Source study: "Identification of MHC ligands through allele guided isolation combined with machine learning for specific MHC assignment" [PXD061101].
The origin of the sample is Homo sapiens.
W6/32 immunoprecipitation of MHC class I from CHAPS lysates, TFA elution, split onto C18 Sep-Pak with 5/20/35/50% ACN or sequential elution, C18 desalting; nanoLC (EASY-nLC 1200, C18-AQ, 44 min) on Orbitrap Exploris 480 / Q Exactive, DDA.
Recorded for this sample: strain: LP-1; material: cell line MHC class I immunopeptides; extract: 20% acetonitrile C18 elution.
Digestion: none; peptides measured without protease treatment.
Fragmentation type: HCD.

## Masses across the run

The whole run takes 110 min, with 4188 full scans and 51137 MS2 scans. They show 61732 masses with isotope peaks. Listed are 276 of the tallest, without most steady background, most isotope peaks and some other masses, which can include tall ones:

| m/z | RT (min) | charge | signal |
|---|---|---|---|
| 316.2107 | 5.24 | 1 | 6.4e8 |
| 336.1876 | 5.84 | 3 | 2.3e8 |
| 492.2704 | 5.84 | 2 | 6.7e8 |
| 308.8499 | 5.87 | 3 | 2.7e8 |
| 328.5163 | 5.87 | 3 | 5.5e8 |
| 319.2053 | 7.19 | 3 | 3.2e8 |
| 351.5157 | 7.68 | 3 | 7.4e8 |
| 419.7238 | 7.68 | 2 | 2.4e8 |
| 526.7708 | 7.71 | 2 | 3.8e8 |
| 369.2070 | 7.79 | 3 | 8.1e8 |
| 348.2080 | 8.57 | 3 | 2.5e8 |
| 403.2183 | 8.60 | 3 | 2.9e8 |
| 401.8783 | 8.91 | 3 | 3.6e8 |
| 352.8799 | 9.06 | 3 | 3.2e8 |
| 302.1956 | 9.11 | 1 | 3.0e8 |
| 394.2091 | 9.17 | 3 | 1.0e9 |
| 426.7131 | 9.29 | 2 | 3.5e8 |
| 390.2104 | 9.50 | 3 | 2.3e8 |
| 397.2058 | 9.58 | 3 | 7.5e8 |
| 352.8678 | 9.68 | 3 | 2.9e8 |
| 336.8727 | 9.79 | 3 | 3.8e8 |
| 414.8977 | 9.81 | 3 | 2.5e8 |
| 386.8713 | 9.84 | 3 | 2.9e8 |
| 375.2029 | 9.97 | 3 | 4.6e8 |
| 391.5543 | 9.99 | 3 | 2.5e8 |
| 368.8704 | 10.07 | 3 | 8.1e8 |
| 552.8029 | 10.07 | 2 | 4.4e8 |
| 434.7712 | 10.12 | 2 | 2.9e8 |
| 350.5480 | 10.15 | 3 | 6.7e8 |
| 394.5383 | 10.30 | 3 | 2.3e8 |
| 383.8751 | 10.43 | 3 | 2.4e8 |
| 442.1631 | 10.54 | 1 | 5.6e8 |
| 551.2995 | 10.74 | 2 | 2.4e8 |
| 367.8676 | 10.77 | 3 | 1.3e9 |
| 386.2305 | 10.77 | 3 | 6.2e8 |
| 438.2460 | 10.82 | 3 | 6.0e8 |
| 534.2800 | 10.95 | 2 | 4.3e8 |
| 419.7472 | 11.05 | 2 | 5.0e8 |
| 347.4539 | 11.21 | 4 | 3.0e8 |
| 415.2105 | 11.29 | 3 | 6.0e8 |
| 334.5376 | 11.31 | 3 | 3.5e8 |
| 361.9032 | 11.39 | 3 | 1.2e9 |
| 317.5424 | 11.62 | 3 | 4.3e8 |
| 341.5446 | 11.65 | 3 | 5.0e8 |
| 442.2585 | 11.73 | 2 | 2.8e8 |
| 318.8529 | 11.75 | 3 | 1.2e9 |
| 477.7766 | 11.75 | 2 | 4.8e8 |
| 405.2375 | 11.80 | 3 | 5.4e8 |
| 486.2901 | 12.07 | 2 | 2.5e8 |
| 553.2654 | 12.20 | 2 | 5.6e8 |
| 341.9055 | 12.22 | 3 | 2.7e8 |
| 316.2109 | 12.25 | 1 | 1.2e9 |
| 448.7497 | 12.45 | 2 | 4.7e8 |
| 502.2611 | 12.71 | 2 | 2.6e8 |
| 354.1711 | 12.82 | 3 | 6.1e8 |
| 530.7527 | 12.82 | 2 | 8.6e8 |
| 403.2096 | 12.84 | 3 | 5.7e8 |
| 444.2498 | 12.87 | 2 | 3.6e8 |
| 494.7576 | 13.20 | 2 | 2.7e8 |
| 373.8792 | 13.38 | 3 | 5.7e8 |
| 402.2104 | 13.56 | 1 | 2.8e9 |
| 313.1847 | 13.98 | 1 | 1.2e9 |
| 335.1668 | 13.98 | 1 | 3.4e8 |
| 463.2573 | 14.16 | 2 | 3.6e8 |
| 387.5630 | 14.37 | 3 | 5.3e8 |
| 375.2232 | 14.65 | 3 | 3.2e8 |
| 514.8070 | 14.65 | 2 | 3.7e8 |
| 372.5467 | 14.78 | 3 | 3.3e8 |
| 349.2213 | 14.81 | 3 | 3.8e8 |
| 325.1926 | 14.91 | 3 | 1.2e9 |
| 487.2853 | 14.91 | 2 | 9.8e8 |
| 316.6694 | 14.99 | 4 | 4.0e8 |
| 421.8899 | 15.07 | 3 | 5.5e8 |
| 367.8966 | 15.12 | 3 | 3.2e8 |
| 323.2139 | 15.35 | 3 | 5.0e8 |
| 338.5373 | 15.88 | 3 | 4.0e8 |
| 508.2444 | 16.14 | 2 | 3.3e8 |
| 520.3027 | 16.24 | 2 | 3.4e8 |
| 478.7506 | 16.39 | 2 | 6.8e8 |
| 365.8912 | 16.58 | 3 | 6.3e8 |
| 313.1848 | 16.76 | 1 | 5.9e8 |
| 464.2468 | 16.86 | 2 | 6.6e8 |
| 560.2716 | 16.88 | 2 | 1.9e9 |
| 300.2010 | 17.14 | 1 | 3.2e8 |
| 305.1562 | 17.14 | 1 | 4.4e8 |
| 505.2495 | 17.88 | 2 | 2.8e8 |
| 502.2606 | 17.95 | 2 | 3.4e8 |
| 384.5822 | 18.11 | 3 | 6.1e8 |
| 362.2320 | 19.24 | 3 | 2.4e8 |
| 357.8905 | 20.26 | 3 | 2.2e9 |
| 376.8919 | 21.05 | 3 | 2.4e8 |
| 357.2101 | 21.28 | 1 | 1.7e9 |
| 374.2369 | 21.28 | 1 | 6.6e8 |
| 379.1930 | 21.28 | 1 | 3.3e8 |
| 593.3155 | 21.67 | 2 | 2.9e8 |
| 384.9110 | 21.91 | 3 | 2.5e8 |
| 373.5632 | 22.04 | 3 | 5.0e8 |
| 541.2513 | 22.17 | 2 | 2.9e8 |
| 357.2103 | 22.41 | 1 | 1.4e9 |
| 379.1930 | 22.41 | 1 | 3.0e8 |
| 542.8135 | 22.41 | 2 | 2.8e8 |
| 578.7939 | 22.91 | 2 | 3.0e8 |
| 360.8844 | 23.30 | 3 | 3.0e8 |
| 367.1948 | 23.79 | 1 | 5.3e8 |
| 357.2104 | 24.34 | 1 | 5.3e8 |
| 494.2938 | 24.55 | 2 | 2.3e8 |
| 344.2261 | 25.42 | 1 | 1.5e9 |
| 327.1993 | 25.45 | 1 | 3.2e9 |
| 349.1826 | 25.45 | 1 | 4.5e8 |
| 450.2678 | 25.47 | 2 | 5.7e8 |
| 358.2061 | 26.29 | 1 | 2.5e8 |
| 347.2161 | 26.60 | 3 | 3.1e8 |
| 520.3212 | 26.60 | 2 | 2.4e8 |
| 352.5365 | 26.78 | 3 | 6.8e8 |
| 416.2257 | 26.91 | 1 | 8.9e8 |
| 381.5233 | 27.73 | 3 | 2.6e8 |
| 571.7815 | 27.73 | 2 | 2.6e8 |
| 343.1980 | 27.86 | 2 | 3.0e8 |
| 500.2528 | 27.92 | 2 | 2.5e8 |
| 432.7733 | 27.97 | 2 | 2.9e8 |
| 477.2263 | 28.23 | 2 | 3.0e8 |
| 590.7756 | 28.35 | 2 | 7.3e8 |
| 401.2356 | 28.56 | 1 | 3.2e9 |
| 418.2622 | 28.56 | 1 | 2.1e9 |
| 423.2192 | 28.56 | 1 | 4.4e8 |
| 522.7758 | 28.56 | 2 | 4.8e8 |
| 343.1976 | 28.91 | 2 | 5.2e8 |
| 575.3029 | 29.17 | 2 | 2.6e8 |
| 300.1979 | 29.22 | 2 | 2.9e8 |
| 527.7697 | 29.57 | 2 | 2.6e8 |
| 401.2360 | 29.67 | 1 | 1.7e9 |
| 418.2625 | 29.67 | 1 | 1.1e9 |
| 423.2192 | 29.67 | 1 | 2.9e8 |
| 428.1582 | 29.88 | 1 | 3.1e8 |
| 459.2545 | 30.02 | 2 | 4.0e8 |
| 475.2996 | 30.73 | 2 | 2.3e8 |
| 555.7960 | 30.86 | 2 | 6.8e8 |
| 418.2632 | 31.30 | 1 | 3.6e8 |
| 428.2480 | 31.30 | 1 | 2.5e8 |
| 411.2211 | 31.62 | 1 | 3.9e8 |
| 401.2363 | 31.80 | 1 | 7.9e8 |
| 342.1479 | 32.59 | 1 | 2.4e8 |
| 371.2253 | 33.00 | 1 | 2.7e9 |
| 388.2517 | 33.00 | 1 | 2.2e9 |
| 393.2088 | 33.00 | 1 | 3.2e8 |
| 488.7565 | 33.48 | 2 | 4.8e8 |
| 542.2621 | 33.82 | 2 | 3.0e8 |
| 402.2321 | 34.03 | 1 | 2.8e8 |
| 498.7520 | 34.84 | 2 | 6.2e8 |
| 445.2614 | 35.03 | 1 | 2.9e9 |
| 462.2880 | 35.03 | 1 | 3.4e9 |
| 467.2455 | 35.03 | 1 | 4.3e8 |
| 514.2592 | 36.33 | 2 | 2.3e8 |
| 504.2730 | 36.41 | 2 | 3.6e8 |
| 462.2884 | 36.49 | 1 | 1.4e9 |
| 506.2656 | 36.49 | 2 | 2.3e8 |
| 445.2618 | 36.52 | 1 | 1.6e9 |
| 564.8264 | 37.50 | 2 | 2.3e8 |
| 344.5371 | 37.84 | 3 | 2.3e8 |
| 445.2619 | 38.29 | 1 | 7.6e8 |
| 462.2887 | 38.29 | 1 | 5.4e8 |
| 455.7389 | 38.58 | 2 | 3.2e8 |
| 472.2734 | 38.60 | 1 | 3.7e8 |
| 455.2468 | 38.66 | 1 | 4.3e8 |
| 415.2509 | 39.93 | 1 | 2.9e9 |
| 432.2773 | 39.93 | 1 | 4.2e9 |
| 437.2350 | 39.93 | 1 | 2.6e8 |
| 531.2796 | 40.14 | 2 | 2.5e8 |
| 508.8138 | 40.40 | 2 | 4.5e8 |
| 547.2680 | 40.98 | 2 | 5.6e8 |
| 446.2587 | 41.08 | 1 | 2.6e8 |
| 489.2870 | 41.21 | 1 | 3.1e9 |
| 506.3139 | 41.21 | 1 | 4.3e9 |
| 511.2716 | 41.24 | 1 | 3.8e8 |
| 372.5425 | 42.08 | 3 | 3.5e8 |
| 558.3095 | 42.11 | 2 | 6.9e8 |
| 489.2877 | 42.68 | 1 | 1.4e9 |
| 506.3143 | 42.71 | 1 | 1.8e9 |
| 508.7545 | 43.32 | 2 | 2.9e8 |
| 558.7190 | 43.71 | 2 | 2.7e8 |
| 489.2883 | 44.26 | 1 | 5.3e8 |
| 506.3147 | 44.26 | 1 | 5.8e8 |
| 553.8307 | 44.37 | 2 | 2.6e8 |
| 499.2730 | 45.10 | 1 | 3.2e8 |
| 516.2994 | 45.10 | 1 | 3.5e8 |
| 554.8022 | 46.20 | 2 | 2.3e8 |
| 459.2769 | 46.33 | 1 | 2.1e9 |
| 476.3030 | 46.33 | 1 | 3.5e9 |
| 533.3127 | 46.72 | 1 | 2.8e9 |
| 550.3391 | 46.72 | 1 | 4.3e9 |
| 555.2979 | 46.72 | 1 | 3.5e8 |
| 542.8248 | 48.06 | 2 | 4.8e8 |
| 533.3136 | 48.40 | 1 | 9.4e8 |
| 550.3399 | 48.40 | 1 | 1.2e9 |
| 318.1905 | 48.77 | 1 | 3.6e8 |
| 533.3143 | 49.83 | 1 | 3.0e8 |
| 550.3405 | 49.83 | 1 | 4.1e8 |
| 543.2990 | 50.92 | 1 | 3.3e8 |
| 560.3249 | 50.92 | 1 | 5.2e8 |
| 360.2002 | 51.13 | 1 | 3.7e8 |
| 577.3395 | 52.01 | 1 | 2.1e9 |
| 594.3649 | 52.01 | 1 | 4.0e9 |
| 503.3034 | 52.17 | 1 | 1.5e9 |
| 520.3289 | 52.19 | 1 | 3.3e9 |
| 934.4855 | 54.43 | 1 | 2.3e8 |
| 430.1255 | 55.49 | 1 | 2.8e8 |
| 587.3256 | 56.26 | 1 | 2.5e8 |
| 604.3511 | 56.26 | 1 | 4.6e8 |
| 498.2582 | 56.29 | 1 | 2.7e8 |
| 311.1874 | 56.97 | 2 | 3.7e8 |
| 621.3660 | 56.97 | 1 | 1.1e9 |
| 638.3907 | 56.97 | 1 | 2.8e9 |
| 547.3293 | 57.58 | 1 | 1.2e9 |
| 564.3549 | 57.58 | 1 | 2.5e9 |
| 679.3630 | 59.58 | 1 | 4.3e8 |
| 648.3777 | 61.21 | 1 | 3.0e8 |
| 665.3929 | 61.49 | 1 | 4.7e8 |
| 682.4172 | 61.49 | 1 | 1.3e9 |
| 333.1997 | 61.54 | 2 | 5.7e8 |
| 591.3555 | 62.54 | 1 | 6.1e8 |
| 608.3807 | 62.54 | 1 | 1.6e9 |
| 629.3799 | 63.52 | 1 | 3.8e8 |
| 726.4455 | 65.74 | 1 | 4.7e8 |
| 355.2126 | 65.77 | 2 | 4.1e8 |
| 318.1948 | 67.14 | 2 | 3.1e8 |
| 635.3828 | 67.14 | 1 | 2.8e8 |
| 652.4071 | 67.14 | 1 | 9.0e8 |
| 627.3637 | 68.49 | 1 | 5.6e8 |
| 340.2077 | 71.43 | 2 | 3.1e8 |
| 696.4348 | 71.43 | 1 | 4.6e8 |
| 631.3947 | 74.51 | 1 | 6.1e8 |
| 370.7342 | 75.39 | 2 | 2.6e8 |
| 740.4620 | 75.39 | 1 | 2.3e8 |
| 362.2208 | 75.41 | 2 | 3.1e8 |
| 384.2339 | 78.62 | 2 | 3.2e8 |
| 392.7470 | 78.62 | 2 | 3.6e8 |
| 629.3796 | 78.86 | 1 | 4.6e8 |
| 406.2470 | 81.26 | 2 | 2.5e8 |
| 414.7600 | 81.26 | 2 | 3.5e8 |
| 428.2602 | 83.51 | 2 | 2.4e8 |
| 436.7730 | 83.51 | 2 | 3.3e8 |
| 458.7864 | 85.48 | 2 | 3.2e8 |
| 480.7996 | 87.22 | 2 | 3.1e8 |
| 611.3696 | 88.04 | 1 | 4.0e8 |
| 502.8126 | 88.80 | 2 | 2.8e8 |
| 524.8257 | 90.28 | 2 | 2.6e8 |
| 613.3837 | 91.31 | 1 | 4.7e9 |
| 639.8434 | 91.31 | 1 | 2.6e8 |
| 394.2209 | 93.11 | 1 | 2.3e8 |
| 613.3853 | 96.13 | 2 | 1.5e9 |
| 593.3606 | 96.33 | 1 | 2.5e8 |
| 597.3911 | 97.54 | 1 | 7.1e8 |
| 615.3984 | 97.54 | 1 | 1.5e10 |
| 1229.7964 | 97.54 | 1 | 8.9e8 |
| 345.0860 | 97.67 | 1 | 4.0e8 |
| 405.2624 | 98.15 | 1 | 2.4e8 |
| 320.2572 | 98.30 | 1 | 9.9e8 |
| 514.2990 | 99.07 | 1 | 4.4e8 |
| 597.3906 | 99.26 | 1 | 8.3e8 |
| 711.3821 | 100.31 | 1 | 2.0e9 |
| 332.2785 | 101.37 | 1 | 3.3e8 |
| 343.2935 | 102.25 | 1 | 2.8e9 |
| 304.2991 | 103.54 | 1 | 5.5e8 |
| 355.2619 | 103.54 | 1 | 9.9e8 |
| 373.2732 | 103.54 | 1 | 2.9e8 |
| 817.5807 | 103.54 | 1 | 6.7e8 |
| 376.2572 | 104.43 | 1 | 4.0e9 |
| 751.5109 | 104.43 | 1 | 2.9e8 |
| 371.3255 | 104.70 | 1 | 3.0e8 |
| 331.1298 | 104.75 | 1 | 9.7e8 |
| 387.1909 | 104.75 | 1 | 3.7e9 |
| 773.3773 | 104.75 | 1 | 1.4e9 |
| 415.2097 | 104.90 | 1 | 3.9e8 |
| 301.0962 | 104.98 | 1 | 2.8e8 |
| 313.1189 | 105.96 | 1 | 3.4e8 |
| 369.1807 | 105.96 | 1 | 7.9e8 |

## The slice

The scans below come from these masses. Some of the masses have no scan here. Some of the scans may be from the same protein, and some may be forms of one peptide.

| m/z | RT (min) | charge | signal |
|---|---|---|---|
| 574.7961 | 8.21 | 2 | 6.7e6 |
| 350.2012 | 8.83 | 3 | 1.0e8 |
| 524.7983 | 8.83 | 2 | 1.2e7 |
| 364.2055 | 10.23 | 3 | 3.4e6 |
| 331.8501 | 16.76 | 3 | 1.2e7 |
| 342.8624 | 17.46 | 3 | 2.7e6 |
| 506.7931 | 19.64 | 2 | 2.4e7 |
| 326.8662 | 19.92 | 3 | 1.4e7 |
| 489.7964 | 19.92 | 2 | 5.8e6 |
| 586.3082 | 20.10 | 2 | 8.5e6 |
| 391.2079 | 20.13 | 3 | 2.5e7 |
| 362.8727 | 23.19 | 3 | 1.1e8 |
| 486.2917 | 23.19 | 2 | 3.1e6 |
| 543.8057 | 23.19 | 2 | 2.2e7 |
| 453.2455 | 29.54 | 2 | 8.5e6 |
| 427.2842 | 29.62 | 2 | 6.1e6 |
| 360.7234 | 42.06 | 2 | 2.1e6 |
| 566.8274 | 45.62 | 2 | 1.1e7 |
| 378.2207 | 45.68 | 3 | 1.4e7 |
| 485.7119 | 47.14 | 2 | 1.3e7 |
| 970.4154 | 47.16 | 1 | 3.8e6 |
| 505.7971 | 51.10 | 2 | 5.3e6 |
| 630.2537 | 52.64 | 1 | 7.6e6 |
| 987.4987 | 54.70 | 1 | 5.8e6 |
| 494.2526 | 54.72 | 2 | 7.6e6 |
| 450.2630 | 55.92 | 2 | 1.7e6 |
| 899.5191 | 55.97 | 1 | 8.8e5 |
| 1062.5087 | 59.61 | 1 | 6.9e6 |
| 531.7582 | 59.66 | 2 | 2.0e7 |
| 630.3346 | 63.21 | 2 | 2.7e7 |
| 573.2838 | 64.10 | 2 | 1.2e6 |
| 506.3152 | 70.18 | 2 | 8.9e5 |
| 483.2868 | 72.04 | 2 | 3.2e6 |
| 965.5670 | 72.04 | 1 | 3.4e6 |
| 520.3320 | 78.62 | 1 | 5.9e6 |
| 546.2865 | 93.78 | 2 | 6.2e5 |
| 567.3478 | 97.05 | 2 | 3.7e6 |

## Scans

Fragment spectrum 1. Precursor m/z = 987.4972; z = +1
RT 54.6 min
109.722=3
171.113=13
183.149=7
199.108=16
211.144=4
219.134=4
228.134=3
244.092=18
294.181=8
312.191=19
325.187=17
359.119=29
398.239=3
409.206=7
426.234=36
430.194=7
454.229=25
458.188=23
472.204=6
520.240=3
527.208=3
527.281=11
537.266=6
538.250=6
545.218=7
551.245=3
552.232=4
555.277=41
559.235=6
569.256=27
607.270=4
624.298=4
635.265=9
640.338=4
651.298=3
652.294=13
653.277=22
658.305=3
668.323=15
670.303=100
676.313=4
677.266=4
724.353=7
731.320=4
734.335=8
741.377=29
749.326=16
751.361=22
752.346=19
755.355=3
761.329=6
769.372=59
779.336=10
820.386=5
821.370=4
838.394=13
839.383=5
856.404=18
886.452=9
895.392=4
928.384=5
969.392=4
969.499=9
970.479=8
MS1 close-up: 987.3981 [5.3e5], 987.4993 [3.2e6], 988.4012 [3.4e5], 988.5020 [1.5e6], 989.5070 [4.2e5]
Explained peaks: 219.134 [y2 +SL] | 228.134 [b2 +IN] | 325.187 [b3 +P] | 454.229 [b4 +E] | 555.277 [b5 +T] | 670.303 [b6 +D] | 769.372 [b7 +V] | 856.404 [b8 +S] | 537.266 [b5-H2O] | 538.250 [b5-NH3] | 652.294 [b6-H2O] | 653.277 [b6-NH3] | 751.361 [b7-H2O] | 752.346 [b7-NH3] | 838.394 [b8-H2O] | 839.383 [b8-NH3] | 426.234 [a4] | 527.281 [a5] | 741.377 [a7] | 970.479 [p-NH3]
Suggested sequence: INPETDVSL
Confidence: 0.99
Runners-up: none

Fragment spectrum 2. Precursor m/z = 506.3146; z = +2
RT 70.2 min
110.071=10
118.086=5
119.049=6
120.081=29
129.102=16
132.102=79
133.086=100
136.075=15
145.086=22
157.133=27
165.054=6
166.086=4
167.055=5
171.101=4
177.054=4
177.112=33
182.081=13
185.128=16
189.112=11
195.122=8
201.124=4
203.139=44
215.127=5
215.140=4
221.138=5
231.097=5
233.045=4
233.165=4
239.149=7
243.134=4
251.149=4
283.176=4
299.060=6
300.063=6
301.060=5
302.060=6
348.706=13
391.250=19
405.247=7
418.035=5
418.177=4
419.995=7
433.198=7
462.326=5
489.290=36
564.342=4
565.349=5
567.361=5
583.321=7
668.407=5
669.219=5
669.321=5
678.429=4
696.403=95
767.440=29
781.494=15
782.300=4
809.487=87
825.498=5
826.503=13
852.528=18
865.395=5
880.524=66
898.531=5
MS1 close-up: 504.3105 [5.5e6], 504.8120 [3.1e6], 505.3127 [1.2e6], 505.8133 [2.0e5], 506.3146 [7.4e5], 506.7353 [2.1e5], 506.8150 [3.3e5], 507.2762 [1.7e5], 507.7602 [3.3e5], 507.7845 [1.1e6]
Explained peaks: 132.102 [y1 +L] | 203.139 [y2 +A] | 898.531 [y8] | 567.361 [b5] | 696.403 [b6 +E] | 348.706 [b6++] | 809.487 [b7 +L] | 405.247 [b7++] | 880.524 [b8 +A] | 185.128 [y2-H2O] | 668.407 [a6] | 781.494 [a7] | 852.528 [a8] | 583.321 [int(PRVTE)]
Suggested sequence: LPRVTELAL
Confidence: 0.98
Runners-up: none

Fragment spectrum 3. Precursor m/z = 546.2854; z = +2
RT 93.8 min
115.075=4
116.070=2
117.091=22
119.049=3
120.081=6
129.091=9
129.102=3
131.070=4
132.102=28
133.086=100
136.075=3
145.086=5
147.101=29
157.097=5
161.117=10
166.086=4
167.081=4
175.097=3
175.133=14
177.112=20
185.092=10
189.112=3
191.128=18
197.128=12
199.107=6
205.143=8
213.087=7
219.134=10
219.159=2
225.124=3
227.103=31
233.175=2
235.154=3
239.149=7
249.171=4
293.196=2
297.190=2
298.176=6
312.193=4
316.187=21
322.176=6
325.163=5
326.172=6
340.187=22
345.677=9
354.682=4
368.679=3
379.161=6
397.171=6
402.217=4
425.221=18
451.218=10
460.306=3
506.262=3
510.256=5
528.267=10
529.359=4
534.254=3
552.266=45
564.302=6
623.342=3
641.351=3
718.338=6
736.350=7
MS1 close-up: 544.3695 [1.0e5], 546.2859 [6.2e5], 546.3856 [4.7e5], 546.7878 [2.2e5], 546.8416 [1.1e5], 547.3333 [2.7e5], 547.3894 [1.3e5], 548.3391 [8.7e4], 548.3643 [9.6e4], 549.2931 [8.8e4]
Explained peaks: 132.102 [y1 +L] | 219.134 [y2 +S] | 316.187 [y3 +P] | 528.267 [y5 +PD] | 641.351 [y6 +L] | 225.124 [b2 +(pyro)-QI] | 322.176 [b3 +P] | 451.218 [b4 +E] | 564.302 [b5 +L] | 298.176 [y3-H2O] | 510.256 [y5-H2O] | 623.342 [y6-H2O] | 197.128 [a2]
Suggested sequence: (pyro)-QIPELPDPSL
Confidence: 0.99
Runners-up: none

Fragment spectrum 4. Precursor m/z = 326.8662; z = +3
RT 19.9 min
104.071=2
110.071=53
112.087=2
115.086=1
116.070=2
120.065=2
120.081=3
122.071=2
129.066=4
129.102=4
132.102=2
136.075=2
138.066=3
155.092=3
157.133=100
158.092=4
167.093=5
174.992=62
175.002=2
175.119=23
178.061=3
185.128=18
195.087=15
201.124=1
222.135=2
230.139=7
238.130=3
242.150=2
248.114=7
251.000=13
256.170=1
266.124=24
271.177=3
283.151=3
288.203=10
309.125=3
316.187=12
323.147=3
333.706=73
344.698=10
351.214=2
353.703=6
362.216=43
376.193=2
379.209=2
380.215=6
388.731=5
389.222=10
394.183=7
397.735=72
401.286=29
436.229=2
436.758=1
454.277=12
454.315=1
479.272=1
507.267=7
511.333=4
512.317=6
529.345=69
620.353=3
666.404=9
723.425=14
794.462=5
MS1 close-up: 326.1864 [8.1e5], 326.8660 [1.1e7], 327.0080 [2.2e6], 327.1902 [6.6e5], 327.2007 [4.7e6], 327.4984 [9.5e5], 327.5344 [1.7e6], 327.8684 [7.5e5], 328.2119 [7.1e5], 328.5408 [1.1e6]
Explained peaks: 175.119 [y1 +R] | 288.203 [y2 +I] | 401.286 [y3 +L] | 529.345 [y4 +Q] | 666.404 [y5 +H] | 333.706 [y5++] | 723.425 [y6 +G] | 362.216 [y6++] | 794.462 [y7 +A] | 397.735 [y7++] | 454.277 [y8++ +L] | 185.128 [b2 +AL] | 158.092 [y1-NH3] | 271.177 [y2-NH3] | 511.333 [y4-H2O] | 512.317 [y4-NH3] | 353.703 [y6-NH3++] | 389.222 [y7-NH3++] | 157.133 [a2] | 129.066 [int(AG)] | 167.093 [int(GH-CO)] | 195.087 [int(GH)] | 238.130 [int(HQ-CO)] | 242.150 [int(QL)] | 266.124 [int(HQ)] | 323.147 [int(GHQ)] | 379.209 [int(HQL)] | 394.183 [int(AGHQ)] | 436.229 [int(GHQL)] | 110.071 [H immonium] | 112.087 [R-NH3 immonium]
Suggested sequence: ALAGHQLIR
Confidence: 0.99
Runners-up: none

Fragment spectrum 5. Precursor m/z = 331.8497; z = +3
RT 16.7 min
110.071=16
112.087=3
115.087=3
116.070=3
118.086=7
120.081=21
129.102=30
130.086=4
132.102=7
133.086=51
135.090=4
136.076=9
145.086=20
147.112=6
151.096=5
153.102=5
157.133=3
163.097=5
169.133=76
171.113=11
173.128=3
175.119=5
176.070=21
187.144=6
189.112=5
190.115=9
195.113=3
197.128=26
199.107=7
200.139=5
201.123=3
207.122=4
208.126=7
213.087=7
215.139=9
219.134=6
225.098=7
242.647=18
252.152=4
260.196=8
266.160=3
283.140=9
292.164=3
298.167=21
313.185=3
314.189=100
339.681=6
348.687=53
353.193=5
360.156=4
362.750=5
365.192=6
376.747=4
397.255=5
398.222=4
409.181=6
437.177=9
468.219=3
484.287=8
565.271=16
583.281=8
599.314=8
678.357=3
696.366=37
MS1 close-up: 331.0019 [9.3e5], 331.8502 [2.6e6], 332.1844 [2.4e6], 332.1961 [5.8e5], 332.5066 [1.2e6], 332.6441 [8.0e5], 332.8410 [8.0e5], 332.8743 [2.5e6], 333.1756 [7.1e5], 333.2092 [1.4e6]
Explained peaks: 132.102 [y1 +L] | 260.196 [y2 +K] | 397.255 [y3 +H] | 484.287 [y4 +S] | 242.647 [y4++] | 599.314 [y5 +D] | 696.366 [y6 +P] | 348.687 [y6++] | 398.222 [y7++ +V] | 298.167 [y8+++ +P] | 199.107 [b2 +TP] | 678.357 [y6-H2O] | 339.681 [y6-H2O++] | 171.113 [a2] | 353.193 [int(SHK)] | 437.177 [int(PDSH)] | 468.219 [int(DSHK)] | 565.271 [int(PDSHK)] | 110.071 [H immonium]
Suggested sequence: TPVPDSHKL
Confidence: 0.99
Runners-up: none

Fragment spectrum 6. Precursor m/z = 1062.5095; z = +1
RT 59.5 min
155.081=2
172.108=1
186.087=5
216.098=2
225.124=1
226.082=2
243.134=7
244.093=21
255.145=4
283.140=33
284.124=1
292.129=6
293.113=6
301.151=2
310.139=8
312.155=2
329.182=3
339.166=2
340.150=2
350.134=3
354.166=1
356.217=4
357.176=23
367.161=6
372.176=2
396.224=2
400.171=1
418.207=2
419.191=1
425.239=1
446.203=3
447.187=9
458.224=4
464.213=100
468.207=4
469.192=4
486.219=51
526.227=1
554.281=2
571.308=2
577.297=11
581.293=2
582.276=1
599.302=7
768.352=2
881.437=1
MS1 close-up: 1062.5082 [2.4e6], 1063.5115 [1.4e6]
Explained peaks: 310.139 [y2 +QY] | 367.161 [y3 +G] | 464.213 [y4 +P] | 577.297 [y5 +I] | 244.093 [b2 +NE] | 357.176 [b3 +L] | 486.219 [b4 +E] | 599.302 [b5 +I] | 881.437 [b8 +PGQ] | 292.129 [y2-H2O] | 446.203 [y4-H2O] | 447.187 [y4-NH3] | 468.207 [b4-H2O] | 469.192 [b4-NH3] | 581.293 [b5-H2O] | 582.276 [b5-NH3] | 216.098 [a2] | 329.182 [a3] | 458.224 [a4] | 571.308 [a5] | 155.081 [int(PG)] | 186.087 [int(GQ)] | 225.124 [int(EL-H2O)] | 243.134 [int(EL)] | 283.140 [int(PGQ)] | 354.166 [int(ELE-H2O)] | 356.217 [int(LEI)] | 372.176 [int(ELE)] | 396.224 [int(IPGQ)]
Suggested sequence: NELEIPGQY
Confidence: 0.99
Runners-up: none

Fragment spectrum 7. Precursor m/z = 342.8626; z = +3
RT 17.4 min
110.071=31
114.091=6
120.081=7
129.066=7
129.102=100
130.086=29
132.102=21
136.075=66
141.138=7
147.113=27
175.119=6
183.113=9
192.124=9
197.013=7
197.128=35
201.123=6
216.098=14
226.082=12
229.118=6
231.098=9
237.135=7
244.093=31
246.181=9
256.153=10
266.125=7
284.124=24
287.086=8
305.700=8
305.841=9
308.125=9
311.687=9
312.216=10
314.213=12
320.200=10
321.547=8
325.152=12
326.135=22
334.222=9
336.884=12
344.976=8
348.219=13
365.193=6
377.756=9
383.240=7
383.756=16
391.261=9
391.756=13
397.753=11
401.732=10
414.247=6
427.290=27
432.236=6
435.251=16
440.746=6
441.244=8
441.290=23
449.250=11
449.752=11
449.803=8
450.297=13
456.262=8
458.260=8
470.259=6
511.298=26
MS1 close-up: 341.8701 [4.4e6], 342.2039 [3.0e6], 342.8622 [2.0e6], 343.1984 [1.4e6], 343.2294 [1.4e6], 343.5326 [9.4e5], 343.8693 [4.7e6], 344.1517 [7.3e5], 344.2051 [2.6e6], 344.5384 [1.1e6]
Explained peaks: 147.113 [y1 +K] | 246.181 [y2 +V] | 383.240 [y3 +H] | 192.124 [y3++] | 511.298 [y5 +GA] | 256.153 [y5++] | 320.200 [y6++ +K] | 401.732 [y7++ +Y] | 129.102 [y1-H2O] | 130.086 [y1-NH3] | 311.687 [y6-NH3++] | 197.128 [a2] | 266.125 [int(GAH)] | 365.193 [int(GAHV)] | 110.071 [H immonium] | 136.075 [Y immonium]
Suggested sequence: (pyro)-QLYKGAHVK
Confidence: 0.99
Runners-up: none

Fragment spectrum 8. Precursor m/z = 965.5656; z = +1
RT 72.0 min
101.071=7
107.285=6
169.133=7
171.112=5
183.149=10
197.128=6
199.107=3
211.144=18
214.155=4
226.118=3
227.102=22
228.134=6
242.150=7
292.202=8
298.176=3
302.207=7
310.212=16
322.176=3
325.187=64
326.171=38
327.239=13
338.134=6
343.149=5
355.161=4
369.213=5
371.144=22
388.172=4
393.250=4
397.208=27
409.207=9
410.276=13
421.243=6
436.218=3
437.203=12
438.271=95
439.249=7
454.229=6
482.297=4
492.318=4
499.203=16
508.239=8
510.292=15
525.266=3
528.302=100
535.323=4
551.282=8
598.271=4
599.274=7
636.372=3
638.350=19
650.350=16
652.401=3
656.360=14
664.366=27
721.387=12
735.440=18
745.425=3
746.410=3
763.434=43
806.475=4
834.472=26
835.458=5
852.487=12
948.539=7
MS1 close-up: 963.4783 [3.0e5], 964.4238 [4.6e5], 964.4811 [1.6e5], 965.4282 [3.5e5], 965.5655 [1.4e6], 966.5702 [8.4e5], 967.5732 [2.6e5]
Explained peaks: 302.207 [y3 +VAL] | 528.302 [y5 +PE] | 656.360 [y6 +Q] | 852.487 [y8 +PV] | 211.144 [b2 +LP] | 310.212 [b3 +V] | 438.271 [b4 +Q] | 535.323 [b5 +P] | 664.366 [b6 +E] | 763.434 [b7 +V] | 834.472 [b8 +A] | 510.292 [y5-H2O] | 638.350 [y6-H2O] | 835.458 [y8-NH3] | 421.243 [b4-NH3] | 745.425 [b7-H2O] | 746.410 [b7-NH3] | 183.149 [a2] | 410.276 [a4] | 636.372 [a6] | 735.440 [a7] | 806.475 [a8] | 948.539 [p-NH3] | 169.133 [int(PV-CO)] | 171.112 [int(VA)] | 197.128 [int(PV)] | 199.107 [int(PE-CO)] | 226.118 [int(QP)] | 227.102 [int(PE)] | 228.134 [int(VQ)] | 325.187 [int(PVQ)] | 326.171 [int(PEV)] | 355.161 [int(QPE)] | 397.208 [int(PEVA)] | 454.229 [int(VQPE)] | 551.282 [int(PVQPE)] | 650.350 [int(PVQPEV)] | 101.071 [Q immonium]
Suggested sequence: LPVQPEVAL
Confidence: 0.99
Runners-up: none

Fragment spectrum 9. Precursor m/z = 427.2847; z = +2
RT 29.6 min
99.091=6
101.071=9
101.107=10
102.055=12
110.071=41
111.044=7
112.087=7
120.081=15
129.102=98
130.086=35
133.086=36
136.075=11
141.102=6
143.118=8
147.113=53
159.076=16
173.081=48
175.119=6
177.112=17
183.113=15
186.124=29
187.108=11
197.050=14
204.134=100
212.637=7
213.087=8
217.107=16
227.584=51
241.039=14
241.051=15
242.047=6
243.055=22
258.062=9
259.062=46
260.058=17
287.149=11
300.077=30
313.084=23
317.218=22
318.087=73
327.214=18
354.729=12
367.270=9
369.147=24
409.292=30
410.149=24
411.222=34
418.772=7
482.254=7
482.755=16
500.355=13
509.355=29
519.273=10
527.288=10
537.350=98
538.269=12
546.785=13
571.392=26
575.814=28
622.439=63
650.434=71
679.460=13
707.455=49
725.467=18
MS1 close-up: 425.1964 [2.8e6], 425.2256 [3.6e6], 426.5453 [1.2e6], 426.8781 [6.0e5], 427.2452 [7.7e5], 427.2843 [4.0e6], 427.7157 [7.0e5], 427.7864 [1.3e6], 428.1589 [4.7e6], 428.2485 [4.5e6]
Explained peaks: 147.113 [y1 +K] | 204.134 [y2 +G] | 317.218 [y3 +L] | 327.214 [b3 +RLG] | 212.637 [b4++ +P] | 537.350 [b5 +L] | 650.434 [b6 +L] | 707.455 [b7 +G] | 129.102 [y1-H2O] | 130.086 [y1-NH3] | 186.124 [y2-H2O] | 187.108 [y2-NH3] | 509.355 [a5] | 622.439 [a6] | 679.460 [a7] | 418.772 [p-NH3++] | 101.107 [K immonium] | 112.087 [R-NH3 immonium]
Suggested sequence: RLGPLLGK
Confidence: 0.99
Runners-up: none

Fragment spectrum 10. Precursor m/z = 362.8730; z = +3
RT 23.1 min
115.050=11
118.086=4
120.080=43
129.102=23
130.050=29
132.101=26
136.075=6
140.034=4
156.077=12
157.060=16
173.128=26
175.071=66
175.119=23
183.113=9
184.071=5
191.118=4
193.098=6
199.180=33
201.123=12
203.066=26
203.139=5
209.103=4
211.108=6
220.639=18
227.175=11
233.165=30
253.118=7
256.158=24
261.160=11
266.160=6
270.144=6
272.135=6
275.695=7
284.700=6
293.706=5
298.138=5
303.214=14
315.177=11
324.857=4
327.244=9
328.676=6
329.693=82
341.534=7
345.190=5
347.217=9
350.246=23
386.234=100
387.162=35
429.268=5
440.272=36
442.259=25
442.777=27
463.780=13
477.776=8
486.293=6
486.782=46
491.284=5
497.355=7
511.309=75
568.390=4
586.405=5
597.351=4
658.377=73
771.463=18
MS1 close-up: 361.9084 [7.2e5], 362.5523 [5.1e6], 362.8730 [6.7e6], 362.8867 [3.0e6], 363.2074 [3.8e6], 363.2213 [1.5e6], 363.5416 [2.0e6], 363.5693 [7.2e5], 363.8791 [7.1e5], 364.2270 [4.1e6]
Explained peaks: 175.119 [y1 +R] | 303.214 [y2 +K] | 440.272 [y3 +H] | 220.639 [y3++] | 511.309 [y4 +A] | 256.158 [y4++] | 658.377 [y5 +F] | 329.693 [y5++] | 771.463 [y6 +L] | 386.234 [y6++] | 442.777 [y7++ +L] | 486.293 [y8++ +S] | 203.066 [b2 +DS] | 477.776 [y8-NH3++] | 298.138 [b3-H2O] | 175.071 [a2] | 173.128 [int(SL-CO)] | 183.113 [int(SL-H2O)] | 199.180 [int(LL-CO)] | 201.123 [int(SL)] | 209.103 [int(AH)] | 227.175 [int(LL)] | 233.165 [int(LF-CO)] | 261.160 [int(LF)] | 266.160 [int(HK)] | 120.080 [F immonium]
Suggested sequence: DSLLFAHKR
Confidence: 0.99
Runners-up: none

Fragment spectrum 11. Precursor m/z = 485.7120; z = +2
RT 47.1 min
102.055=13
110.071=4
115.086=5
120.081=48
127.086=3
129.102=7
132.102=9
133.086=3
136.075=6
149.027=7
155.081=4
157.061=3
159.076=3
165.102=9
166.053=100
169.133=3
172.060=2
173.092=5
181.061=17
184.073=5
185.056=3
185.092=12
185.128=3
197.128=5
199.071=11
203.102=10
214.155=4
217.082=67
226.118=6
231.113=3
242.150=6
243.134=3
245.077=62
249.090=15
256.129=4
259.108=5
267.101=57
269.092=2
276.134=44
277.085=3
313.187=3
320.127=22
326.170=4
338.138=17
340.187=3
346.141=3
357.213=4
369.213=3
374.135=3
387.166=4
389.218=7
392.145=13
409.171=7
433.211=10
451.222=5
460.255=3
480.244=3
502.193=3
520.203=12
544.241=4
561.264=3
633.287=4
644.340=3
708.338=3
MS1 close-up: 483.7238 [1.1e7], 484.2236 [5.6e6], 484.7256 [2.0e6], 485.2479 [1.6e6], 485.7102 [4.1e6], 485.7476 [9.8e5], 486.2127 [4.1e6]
Explained peaks: 166.053 [y1 +M(ox)] | 267.101 [y2 +T] | 338.138 [y3 +A] | 451.222 [y4 +I] | 245.077 [b2 +DE] | 392.145 [b3 +F] | 520.203 [b4 +Q] | 633.287 [b5 +I] | 203.102 [y2-CH4SO] | 249.090 [y2-H2O] | 320.127 [y3-H2O] | 433.211 [y4-H2O] | 561.264 [y5-H2O] | 708.338 [y6-H2O] | 374.135 [b3-H2O] | 502.193 [b4-H2O] | 217.082 [a2] | 155.081 [int(AT-H2O)] | 173.092 [int(AT)] | 185.128 [int(IA)] | 214.155 [int(QI-CO)] | 242.150 [int(QI)] | 276.134 [int(FQ)] | 313.187 [int(QIA)] | 389.218 [int(FQI)] | 460.255 [int(FQIA)] | 102.055 [E immonium] | 120.081 [F immonium]
Suggested sequence: DEFQIATM(ox)
Confidence: 0.99
Runners-up: none

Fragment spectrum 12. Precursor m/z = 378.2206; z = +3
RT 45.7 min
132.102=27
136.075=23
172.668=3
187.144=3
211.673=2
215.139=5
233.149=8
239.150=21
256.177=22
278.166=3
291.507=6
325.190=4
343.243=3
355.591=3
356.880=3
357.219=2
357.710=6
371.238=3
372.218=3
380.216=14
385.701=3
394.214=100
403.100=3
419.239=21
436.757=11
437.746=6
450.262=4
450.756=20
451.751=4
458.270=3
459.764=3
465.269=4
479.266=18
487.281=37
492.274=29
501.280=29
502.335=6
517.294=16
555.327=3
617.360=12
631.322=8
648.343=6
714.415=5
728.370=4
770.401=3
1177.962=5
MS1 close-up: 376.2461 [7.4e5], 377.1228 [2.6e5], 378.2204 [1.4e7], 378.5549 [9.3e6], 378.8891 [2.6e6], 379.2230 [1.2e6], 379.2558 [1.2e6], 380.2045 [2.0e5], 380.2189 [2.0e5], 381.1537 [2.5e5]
Explained peaks: 132.102 [y1 +L] | 233.149 [y2 +T] | 502.335 [y4 +RI] | 617.360 [y5 +D] | 714.415 [y6 +P] | 357.710 [y6++] | 517.294 [y8++ +RY] | 256.177 [b2 +VR] | 419.239 [b3 +Y] | 631.322 [b5 +PD] | 394.214 [b6++ +R] | 450.756 [b7++ +I] | 501.280 [b8++ +T] | 215.139 [y2-H2O] | 239.150 [b2-NH3] | 770.401 [b6-NH3] | 385.701 [b6-NH3++] | 492.274 [b8-H2O++] | 372.218 [p-H2O+++] | 371.238 [int(RIT)] | 136.075 [Y immonium]
Suggested sequence: VRYPDRITL
Confidence: 0.99
Runners-up: none

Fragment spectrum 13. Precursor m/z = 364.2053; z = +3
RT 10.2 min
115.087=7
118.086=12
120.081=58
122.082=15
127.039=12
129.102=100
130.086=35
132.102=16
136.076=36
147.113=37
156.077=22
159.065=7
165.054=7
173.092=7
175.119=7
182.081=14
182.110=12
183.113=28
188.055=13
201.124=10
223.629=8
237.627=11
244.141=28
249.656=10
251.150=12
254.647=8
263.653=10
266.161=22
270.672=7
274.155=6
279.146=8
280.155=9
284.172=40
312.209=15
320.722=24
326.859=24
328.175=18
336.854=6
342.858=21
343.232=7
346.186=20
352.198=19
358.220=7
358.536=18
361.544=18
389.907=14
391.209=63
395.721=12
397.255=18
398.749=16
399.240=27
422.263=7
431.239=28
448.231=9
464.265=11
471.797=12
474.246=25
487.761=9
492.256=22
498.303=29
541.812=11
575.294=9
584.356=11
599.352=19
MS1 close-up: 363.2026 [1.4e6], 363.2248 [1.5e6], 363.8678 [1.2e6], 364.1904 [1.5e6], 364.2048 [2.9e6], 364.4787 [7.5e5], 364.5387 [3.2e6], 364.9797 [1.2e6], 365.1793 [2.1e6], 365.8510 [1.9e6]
Explained peaks: 147.113 [y1 +K] | 284.172 [y2 +H] | 397.255 [y3 +I] | 498.303 [y4 +T] | 249.656 [y4++] | 599.352 [y5 +T] | 244.141 [b2 +RS] | 391.209 [b3 +F] | 492.256 [b4 +T] | 129.102 [y1-H2O] | 130.086 [y1-NH3] | 266.161 [y2-H2O] | 474.246 [b4-H2O] | 237.627 [b4-H2O++] | 575.294 [b5-H2O] | 464.265 [a4] | 352.198 [int(TIH)] | 120.081 [F immonium]
Suggested sequence: RSFTTTIHK
Confidence: 0.99
Runners-up: none

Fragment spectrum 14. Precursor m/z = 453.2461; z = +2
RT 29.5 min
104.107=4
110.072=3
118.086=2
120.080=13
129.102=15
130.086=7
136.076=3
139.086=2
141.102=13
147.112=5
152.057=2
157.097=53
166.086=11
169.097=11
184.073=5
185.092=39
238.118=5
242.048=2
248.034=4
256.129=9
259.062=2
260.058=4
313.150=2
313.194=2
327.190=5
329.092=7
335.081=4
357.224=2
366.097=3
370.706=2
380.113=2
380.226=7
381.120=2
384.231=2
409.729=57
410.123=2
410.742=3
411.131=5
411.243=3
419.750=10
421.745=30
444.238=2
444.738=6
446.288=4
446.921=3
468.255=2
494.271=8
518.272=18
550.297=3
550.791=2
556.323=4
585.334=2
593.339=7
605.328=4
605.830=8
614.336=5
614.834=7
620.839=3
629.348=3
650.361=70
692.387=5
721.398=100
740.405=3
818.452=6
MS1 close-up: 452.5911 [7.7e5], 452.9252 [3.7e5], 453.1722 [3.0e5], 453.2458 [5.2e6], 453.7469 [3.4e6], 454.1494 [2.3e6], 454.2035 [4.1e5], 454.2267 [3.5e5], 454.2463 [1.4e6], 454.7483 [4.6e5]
Explained peaks: 166.086 [y1 +F] | 494.271 [y4 +RTA] | 593.339 [y5 +V] | 650.361 [y6 +G] | 721.398 [y7 +A] | 818.452 [y8 +P] | 409.729 [y8++] | 185.092 [b2 +SP] | 256.129 [b3 +A] | 313.150 [b4 +G] | 740.405 [b8] | 370.706 [b8++] | 238.118 [b3-H2O] | 157.097 [a2] | 444.238 [p-H2O++] | 141.102 [int(PA-CO)] | 169.097 [int(PA)] | 357.224 [int(VRT)] | 120.080 [F immonium]
Suggested sequence: SPAGVRTAF
Confidence: 0.99
Runners-up: none

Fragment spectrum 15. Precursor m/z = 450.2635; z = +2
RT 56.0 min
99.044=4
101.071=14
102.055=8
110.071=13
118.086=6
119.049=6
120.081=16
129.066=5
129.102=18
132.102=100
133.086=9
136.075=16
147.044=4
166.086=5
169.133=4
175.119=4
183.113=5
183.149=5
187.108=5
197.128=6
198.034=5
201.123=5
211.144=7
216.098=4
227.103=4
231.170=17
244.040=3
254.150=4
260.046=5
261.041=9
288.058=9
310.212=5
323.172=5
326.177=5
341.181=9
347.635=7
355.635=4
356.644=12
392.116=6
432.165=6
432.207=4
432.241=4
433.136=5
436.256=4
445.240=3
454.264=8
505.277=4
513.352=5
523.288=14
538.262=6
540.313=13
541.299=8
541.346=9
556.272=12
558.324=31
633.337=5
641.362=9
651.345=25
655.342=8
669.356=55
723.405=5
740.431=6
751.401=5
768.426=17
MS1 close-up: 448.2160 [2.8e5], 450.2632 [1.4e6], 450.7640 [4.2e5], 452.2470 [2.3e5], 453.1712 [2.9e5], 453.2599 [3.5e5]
Explained peaks: 132.102 [y1 +L] | 231.170 [y2 +V] | 211.144 [b2 +LP] | 310.212 [b3 +V] | 454.264 [b5 +GS] | 541.299 [b6 +S] | 669.356 [b7 +Q] | 768.426 [b8 +V] | 436.256 [b5-H2O] | 523.288 [b6-H2O] | 651.345 [b7-H2O] | 751.401 [b8-NH3] | 183.149 [a2] | 641.362 [a7] | 740.431 [a8] | 169.133 [int(PV-CO)] | 197.128 [int(PV)] | 216.098 [int(SQ)] | 254.150 [int(PVG)] | 341.181 [int(PVGS)] | 556.272 [int(PVGSSQ)] | 101.071 [Q immonium]
Suggested sequence: LPVGSSQVL
Confidence: 0.90
Runners-up: none

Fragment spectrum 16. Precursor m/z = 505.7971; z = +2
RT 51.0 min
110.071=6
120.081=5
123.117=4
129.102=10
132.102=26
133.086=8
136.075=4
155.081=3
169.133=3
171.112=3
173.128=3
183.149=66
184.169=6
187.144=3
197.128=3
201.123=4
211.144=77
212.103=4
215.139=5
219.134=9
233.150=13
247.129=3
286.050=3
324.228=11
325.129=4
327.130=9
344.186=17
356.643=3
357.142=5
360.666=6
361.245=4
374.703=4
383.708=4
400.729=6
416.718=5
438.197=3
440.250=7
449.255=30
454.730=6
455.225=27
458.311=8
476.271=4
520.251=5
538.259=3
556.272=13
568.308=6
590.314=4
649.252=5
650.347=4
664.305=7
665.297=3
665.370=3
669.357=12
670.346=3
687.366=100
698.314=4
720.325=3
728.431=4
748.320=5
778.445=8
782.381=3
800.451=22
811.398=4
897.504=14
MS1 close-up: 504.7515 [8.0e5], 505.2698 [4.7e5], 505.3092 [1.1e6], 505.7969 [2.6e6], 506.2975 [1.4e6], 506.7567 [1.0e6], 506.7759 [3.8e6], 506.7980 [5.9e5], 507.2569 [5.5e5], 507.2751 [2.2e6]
Explained peaks: 132.102 [y1 +L] | 233.150 [y2 +T] | 361.245 [y3 +K] | 476.271 [y4 +D] | 590.314 [y5 +N] | 687.366 [y6 +P] | 344.186 [y6++] | 800.451 [y7 +L] | 400.729 [y7++] | 897.504 [y8 +P] | 449.255 [y8++] | 211.144 [b2 +LP] | 324.228 [b3 +L] | 650.347 [b6 +PND] | 778.445 [b7 +K] | 440.250 [b8++ +T] | 215.139 [y2-H2O] | 669.357 [y6-H2O] | 670.346 [y6-NH3] | 183.149 [a2] | 212.103 [int(PN)] | 327.130 [int(PND)] | 455.225 [int(PNDK)] | 556.272 [int(PNDKT)]
Suggested sequence: LPLPNDKTL
Confidence: 0.99
Runners-up: none

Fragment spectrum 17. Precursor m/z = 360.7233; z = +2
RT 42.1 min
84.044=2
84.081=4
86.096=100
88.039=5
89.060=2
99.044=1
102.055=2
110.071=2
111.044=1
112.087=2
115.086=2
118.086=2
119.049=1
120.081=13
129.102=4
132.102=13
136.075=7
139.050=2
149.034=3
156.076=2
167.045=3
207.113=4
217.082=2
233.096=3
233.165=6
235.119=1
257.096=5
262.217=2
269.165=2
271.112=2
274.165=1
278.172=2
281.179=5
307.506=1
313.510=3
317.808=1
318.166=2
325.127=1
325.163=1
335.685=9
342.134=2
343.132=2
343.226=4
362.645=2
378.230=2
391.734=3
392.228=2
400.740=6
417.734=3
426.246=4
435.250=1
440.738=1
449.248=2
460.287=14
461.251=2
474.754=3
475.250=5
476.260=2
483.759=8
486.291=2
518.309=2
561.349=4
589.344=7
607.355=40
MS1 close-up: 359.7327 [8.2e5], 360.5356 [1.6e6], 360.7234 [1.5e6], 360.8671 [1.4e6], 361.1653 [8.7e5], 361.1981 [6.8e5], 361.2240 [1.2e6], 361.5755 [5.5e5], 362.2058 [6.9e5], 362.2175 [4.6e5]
Explained peaks: no assignments
Suggested sequence: not identified

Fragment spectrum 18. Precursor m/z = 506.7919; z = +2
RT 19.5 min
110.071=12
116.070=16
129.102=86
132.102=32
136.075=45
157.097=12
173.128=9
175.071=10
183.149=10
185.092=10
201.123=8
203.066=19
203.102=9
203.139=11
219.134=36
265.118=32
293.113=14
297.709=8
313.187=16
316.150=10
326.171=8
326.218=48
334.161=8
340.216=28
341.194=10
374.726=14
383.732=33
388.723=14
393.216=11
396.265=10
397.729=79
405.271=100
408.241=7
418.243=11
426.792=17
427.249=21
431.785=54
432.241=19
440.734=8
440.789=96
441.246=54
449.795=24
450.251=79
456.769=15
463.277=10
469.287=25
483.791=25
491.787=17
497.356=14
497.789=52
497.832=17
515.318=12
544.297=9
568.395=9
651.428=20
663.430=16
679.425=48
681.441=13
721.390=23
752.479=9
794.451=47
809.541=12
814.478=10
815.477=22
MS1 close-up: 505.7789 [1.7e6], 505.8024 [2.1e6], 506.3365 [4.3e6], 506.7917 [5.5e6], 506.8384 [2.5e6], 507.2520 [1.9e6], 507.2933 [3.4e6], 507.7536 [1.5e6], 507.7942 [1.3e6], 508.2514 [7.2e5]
Explained peaks: 132.102 [y1 +L] | 219.134 [y2 +S] | 334.161 [y3 +D] | 544.297 [y5 +PI] | 463.277 [y8++ +PRK] | 185.092 [b2 +SP] | 341.194 [b3 +R] | 469.287 [b4 +K] | 679.425 [b6 +PI] | 340.216 [b6++] | 794.451 [b7 +D] | 397.729 [b7++] | 441.246 [b8++ +S] | 201.123 [y2-H2O] | 316.150 [y3-H2O] | 388.723 [b7-H2O++] | 432.241 [b8-H2O++] | 157.097 [a2] | 651.428 [a6] | 497.789 [p-H2O++] | 326.171 [int(PID)]
Suggested sequence: SPRKPIDSL
Confidence: 0.99
Runners-up: none

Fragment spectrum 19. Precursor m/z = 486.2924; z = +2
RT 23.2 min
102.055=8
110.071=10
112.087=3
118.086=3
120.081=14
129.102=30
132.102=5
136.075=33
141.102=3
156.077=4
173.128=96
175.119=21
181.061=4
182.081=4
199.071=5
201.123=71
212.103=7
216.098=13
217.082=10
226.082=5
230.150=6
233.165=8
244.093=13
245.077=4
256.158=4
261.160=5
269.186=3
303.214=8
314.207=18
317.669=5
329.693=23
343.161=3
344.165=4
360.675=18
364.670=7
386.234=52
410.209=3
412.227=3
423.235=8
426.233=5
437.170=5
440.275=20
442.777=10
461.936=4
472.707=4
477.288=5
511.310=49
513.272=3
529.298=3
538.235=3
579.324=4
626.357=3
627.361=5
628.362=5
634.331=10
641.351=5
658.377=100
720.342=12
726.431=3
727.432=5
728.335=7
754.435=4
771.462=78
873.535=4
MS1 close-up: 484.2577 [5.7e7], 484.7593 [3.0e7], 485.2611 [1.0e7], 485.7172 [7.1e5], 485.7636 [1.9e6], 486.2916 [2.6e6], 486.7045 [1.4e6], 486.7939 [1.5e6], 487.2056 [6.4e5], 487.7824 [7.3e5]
Against scan 10, the neutral mass is about 115.03 Da lighter. The peaks in common include scan 10's y3, y4, y4++, y5, y5++, y6, y6++ and y7++.
Explained peaks: 175.119 [y1 +R] | 303.214 [y2 +K] | 440.275 [y3 +H] | 511.310 [y4 +A] | 256.158 [y4++] | 658.377 [y5 +F] | 329.693 [y5++] | 771.462 [y6 +L] | 386.234 [y6++] | 442.777 [y7++ +L] | 201.123 [b2 +SL] | 314.207 [b3 +L] | 641.351 [y5-NH3] | 754.435 [y6-NH3] | 173.128 [a2] | 477.288 [p-H2O++] | 233.165 [int(LF-CO)] | 261.160 [int(LF)] | 110.071 [H immonium] | 112.087 [R-NH3 immonium] | 120.081 [F immonium]
Suggested sequence: SLLFAHKR
Confidence: 0.99
Runners-up: none

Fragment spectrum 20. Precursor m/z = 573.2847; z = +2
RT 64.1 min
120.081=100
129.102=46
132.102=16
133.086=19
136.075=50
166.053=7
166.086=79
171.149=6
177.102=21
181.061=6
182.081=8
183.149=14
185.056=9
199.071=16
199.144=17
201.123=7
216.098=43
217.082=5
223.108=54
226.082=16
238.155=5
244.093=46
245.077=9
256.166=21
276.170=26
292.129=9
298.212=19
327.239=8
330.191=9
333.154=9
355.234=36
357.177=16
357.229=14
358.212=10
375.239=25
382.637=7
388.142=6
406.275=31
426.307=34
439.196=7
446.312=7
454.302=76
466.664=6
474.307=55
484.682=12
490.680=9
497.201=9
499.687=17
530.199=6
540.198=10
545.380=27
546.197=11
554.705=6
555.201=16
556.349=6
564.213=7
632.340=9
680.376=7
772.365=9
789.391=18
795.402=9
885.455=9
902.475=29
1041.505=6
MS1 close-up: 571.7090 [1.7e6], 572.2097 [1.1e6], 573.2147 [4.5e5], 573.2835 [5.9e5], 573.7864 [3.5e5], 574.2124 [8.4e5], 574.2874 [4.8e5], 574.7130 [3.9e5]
Explained peaks: 166.086 [y1 +F] | 223.108 [y2 +G] | 789.391 [y6] | 902.475 [y7 +L] | 244.093 [b2 +NE] | 357.177 [b3 +L] | 632.340 [b5 +KF] | 795.402 [b6 +Y] | 333.154 [y3-H2O] | 497.201 [y4-NH3] | 772.365 [y6-NH3] | 885.455 [y7-NH3] | 226.082 [b2-H2O] | 216.098 [a2] | 439.196 [int(FYQ)] | 120.081 [F immonium] | 136.075 [Y immonium]
Suggested sequence: NELKFYQGF
Confidence: 0.99
Runners-up: none

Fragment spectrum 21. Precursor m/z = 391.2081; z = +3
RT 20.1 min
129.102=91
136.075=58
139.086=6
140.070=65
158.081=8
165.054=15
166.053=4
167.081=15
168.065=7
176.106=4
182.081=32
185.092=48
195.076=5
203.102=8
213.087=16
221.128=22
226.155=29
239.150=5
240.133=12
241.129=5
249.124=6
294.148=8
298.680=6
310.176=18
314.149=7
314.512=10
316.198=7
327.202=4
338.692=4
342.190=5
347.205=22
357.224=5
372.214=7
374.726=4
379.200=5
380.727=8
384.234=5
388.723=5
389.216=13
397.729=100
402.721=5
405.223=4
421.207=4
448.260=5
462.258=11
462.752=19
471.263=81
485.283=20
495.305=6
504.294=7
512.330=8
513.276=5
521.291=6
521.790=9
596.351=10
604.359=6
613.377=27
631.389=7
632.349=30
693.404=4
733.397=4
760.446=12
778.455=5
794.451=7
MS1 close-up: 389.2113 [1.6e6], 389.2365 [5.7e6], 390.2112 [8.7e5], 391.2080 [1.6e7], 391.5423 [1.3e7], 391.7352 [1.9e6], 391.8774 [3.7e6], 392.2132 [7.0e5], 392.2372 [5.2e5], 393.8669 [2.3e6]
Explained peaks: 182.081 [y1 +Y] | 310.176 [y2 +K] | 693.404 [y5 +RVQ] | 347.205 [y5++] | 794.451 [y6 +T] | 397.729 [y6++] | 471.263 [y7++ +F] | 314.512 [y7+++] | 521.790 [y8++ +T] | 421.207 [y3-NH3] | 338.692 [y5-NH3++] | 388.723 [y6-H2O++] | 389.216 [y6-NH3++] | 462.258 [y7-H2O++] | 462.752 [y7-NH3++] | 513.276 [y8-NH3++] | 213.087 [b2-H2O] | 203.102 [a2] | 221.128 [int(TF-CO)] | 249.124 [int(TF)] | 357.224 [int(TRV)] | 384.234 [int(RVQ)] | 405.223 [int(FTR)] | 485.283 [int(TRVQ)] | 504.294 [int(FTRV)] | 512.330 [int(RVQK)] | 136.075 [Y immonium]
Suggested sequence: ETFTRVQKY
Confidence: 0.99
Runners-up: none

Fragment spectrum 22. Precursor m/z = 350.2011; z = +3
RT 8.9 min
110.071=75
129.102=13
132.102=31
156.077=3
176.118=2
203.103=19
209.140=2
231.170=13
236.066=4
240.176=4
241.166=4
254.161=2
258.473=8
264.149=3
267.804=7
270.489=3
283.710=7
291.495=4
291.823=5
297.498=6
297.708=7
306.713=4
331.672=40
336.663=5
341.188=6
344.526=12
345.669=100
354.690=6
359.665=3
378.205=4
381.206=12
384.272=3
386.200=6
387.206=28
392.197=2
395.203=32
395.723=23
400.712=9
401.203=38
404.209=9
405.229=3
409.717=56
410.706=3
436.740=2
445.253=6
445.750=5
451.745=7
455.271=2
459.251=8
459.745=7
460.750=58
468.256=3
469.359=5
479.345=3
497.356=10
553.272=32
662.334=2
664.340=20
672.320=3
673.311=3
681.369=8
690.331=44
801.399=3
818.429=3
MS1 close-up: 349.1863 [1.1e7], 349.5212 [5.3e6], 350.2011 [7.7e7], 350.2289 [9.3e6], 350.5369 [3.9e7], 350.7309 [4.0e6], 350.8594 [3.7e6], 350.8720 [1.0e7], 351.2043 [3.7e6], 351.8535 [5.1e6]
Explained peaks: 132.102 [y1 +I] | 231.170 [y2 +V] | 460.750 [y11++] | 264.149 [b7++] | 381.206 [b9++ +HP] | 818.429 [b10 +G] | 409.717 [b10++] | 459.251 [b11++ +V] | 801.399 [b10-NH3] | 400.712 [b10-H2O++] | 401.203 [b10-NH3++] | 344.526 [p-NH3+++] | 110.071 [H immonium]
Suggested sequence: KVGAGGGHPGVI
Confidence: 0.90
Runners-up: none

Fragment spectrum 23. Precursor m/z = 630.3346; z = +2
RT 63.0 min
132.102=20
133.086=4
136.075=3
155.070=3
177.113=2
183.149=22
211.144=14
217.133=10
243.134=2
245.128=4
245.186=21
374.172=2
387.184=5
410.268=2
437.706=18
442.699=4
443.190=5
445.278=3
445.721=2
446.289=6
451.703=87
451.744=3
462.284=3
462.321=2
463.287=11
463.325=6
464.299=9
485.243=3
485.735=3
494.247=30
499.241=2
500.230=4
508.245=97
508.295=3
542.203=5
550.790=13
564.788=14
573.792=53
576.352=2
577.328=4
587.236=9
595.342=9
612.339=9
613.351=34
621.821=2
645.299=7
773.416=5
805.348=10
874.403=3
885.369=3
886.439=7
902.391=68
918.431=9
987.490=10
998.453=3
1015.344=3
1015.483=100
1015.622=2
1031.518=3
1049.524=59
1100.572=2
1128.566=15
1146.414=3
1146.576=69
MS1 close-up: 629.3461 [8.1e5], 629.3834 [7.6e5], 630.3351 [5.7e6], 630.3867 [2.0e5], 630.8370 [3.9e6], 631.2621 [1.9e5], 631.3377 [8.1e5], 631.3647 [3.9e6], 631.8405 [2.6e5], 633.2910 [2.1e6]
Explained peaks: 132.102 [y1 +L] | 245.186 [y2 +I] | 773.416 [y6] | 1049.524 [y8 +FE] | 1146.576 [y9 +P] | 573.792 [y9++] | 211.144 [b2 +IP] | 886.439 [b7] | 1015.483 [b8 +E] | 508.245 [b8++] | 1128.566 [b9 +I] | 564.788 [b9++] | 1031.518 [y8-H2O] | 998.453 [b8-NH3] | 499.241 [b8-H2O++] | 183.149 [a2] | 987.490 [a8] | 1100.572 [a9] | 621.821 [p-NH3++] | 217.133 [int(PF-CO)] | 243.134 [int(EI)] | 245.128 [int(PF)] | 374.172 [int(PFE)] | 645.299 [int(PFERD)]
Suggested sequence: IPFERDQEIL
Confidence: 0.99
Runners-up: none

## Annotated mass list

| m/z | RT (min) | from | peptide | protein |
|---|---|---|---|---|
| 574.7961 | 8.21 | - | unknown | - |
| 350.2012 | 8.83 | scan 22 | KVGAGGGHPGVI | PIM2 |
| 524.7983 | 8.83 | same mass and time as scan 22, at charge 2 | KVGAGGGHPGVI | PIM2 |
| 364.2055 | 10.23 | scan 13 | RSFTTTIHK | MAD2L1 |
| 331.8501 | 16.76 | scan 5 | TPVPDSHKL | PSME4 |
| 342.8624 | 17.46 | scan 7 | (pyro)-QLYKGAHVK | FBXO11 |
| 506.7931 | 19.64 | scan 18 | SPRKPIDSL | SRRM2 |
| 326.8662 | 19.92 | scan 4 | ALAGHQLIR | PRKDC |
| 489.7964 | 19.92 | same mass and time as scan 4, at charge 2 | ALAGHQLIR | PRKDC |
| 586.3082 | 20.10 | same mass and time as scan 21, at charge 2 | ETFTRVQKY | MAD2L1 |
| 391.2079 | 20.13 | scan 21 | ETFTRVQKY | MAD2L1 |
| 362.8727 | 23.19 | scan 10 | DSLLFAHKR | PRKDC |
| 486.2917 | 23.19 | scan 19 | SLLFAHKR | PRKDC |
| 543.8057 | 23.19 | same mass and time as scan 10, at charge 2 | DSLLFAHKR | PRKDC |
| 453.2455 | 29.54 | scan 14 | SPAGVRTAF | SNTB1 |
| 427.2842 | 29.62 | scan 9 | RLGPLLGK | PIM2 |
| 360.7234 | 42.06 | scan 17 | unknown | - |
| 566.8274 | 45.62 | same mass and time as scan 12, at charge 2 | VRYPDRITL | PPP4C |
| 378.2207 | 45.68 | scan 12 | VRYPDRITL | PPP4C |
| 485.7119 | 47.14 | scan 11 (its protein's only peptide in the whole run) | DEFQIATM(ox) | STK26 (rests on one peptide) |
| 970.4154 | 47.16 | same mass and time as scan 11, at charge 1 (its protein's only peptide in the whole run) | DEFQIATM(ox) | STK26 (rests on one peptide) |
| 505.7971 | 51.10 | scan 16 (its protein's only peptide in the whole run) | LPLPNDKTL | UTP4 (rests on one peptide) |
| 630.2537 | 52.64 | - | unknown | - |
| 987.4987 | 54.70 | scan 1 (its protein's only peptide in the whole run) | INPETDVSL | TEX15 (rests on one peptide) |
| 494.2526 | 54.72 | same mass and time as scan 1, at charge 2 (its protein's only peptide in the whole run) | INPETDVSL | TEX15 (rests on one peptide) |
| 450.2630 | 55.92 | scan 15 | LPVGSSQVL | PSME4 |
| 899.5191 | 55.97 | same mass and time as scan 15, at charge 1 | LPVGSSQVL | PSME4 |
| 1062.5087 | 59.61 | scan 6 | NELEIPGQY | PRKDC |
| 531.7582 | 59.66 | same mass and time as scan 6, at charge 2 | NELEIPGQY | PRKDC |
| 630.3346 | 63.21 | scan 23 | IPFERDQEIL | PIM2 |
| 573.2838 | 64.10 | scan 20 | NELKFYQGF | PRKDC |
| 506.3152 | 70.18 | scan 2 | LPRVTELAL | PRKDC |
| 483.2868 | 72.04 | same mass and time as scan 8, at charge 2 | LPVQPEVAL | SRRM2 |
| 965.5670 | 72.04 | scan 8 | LPVQPEVAL | SRRM2 |
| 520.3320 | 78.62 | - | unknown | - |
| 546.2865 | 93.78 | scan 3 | (pyro)-QIPELPDPSL | POLA1 |
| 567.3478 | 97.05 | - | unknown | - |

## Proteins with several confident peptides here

- Scans 2, 4, 6, 10, 19 and 20: 6 peptides of DNA-dependent protein kinase catalytic subunit (PRKDC, P78527). These scans cover residues 28-36, 911-919, 1957-1965, 2676-2684 and 3697-3705 of its 4128 residues.
- Scans 5 and 15: 2 peptides of Proteasome activator complex subunit 4 (PSME4, Q14997). These scans cover residues 289-297 and 380-388 of its 1843 residues.
- Scans 8 and 18: 2 peptides of Serine/arginine repetitive matrix protein 2 (SRRM2, Q9UQ35). These scans cover residues 2568-2576 and 2677-2685 of its 2752 residues.
- Scans 9, 22 and 23: 3 peptides of Serine/threonine-protein kinase pim-2 (PIM2, Q9P1W9). These scans cover residues 33-40, 89-100 and 236-245 of its 311 residues.
- Scans 13 and 21: 2 peptides of Mitotic spindle assembly checkpoint protein MAD2A (MAD2L1, Q13257). These scans cover residues 41-49 and 184-192 of its 205 residues.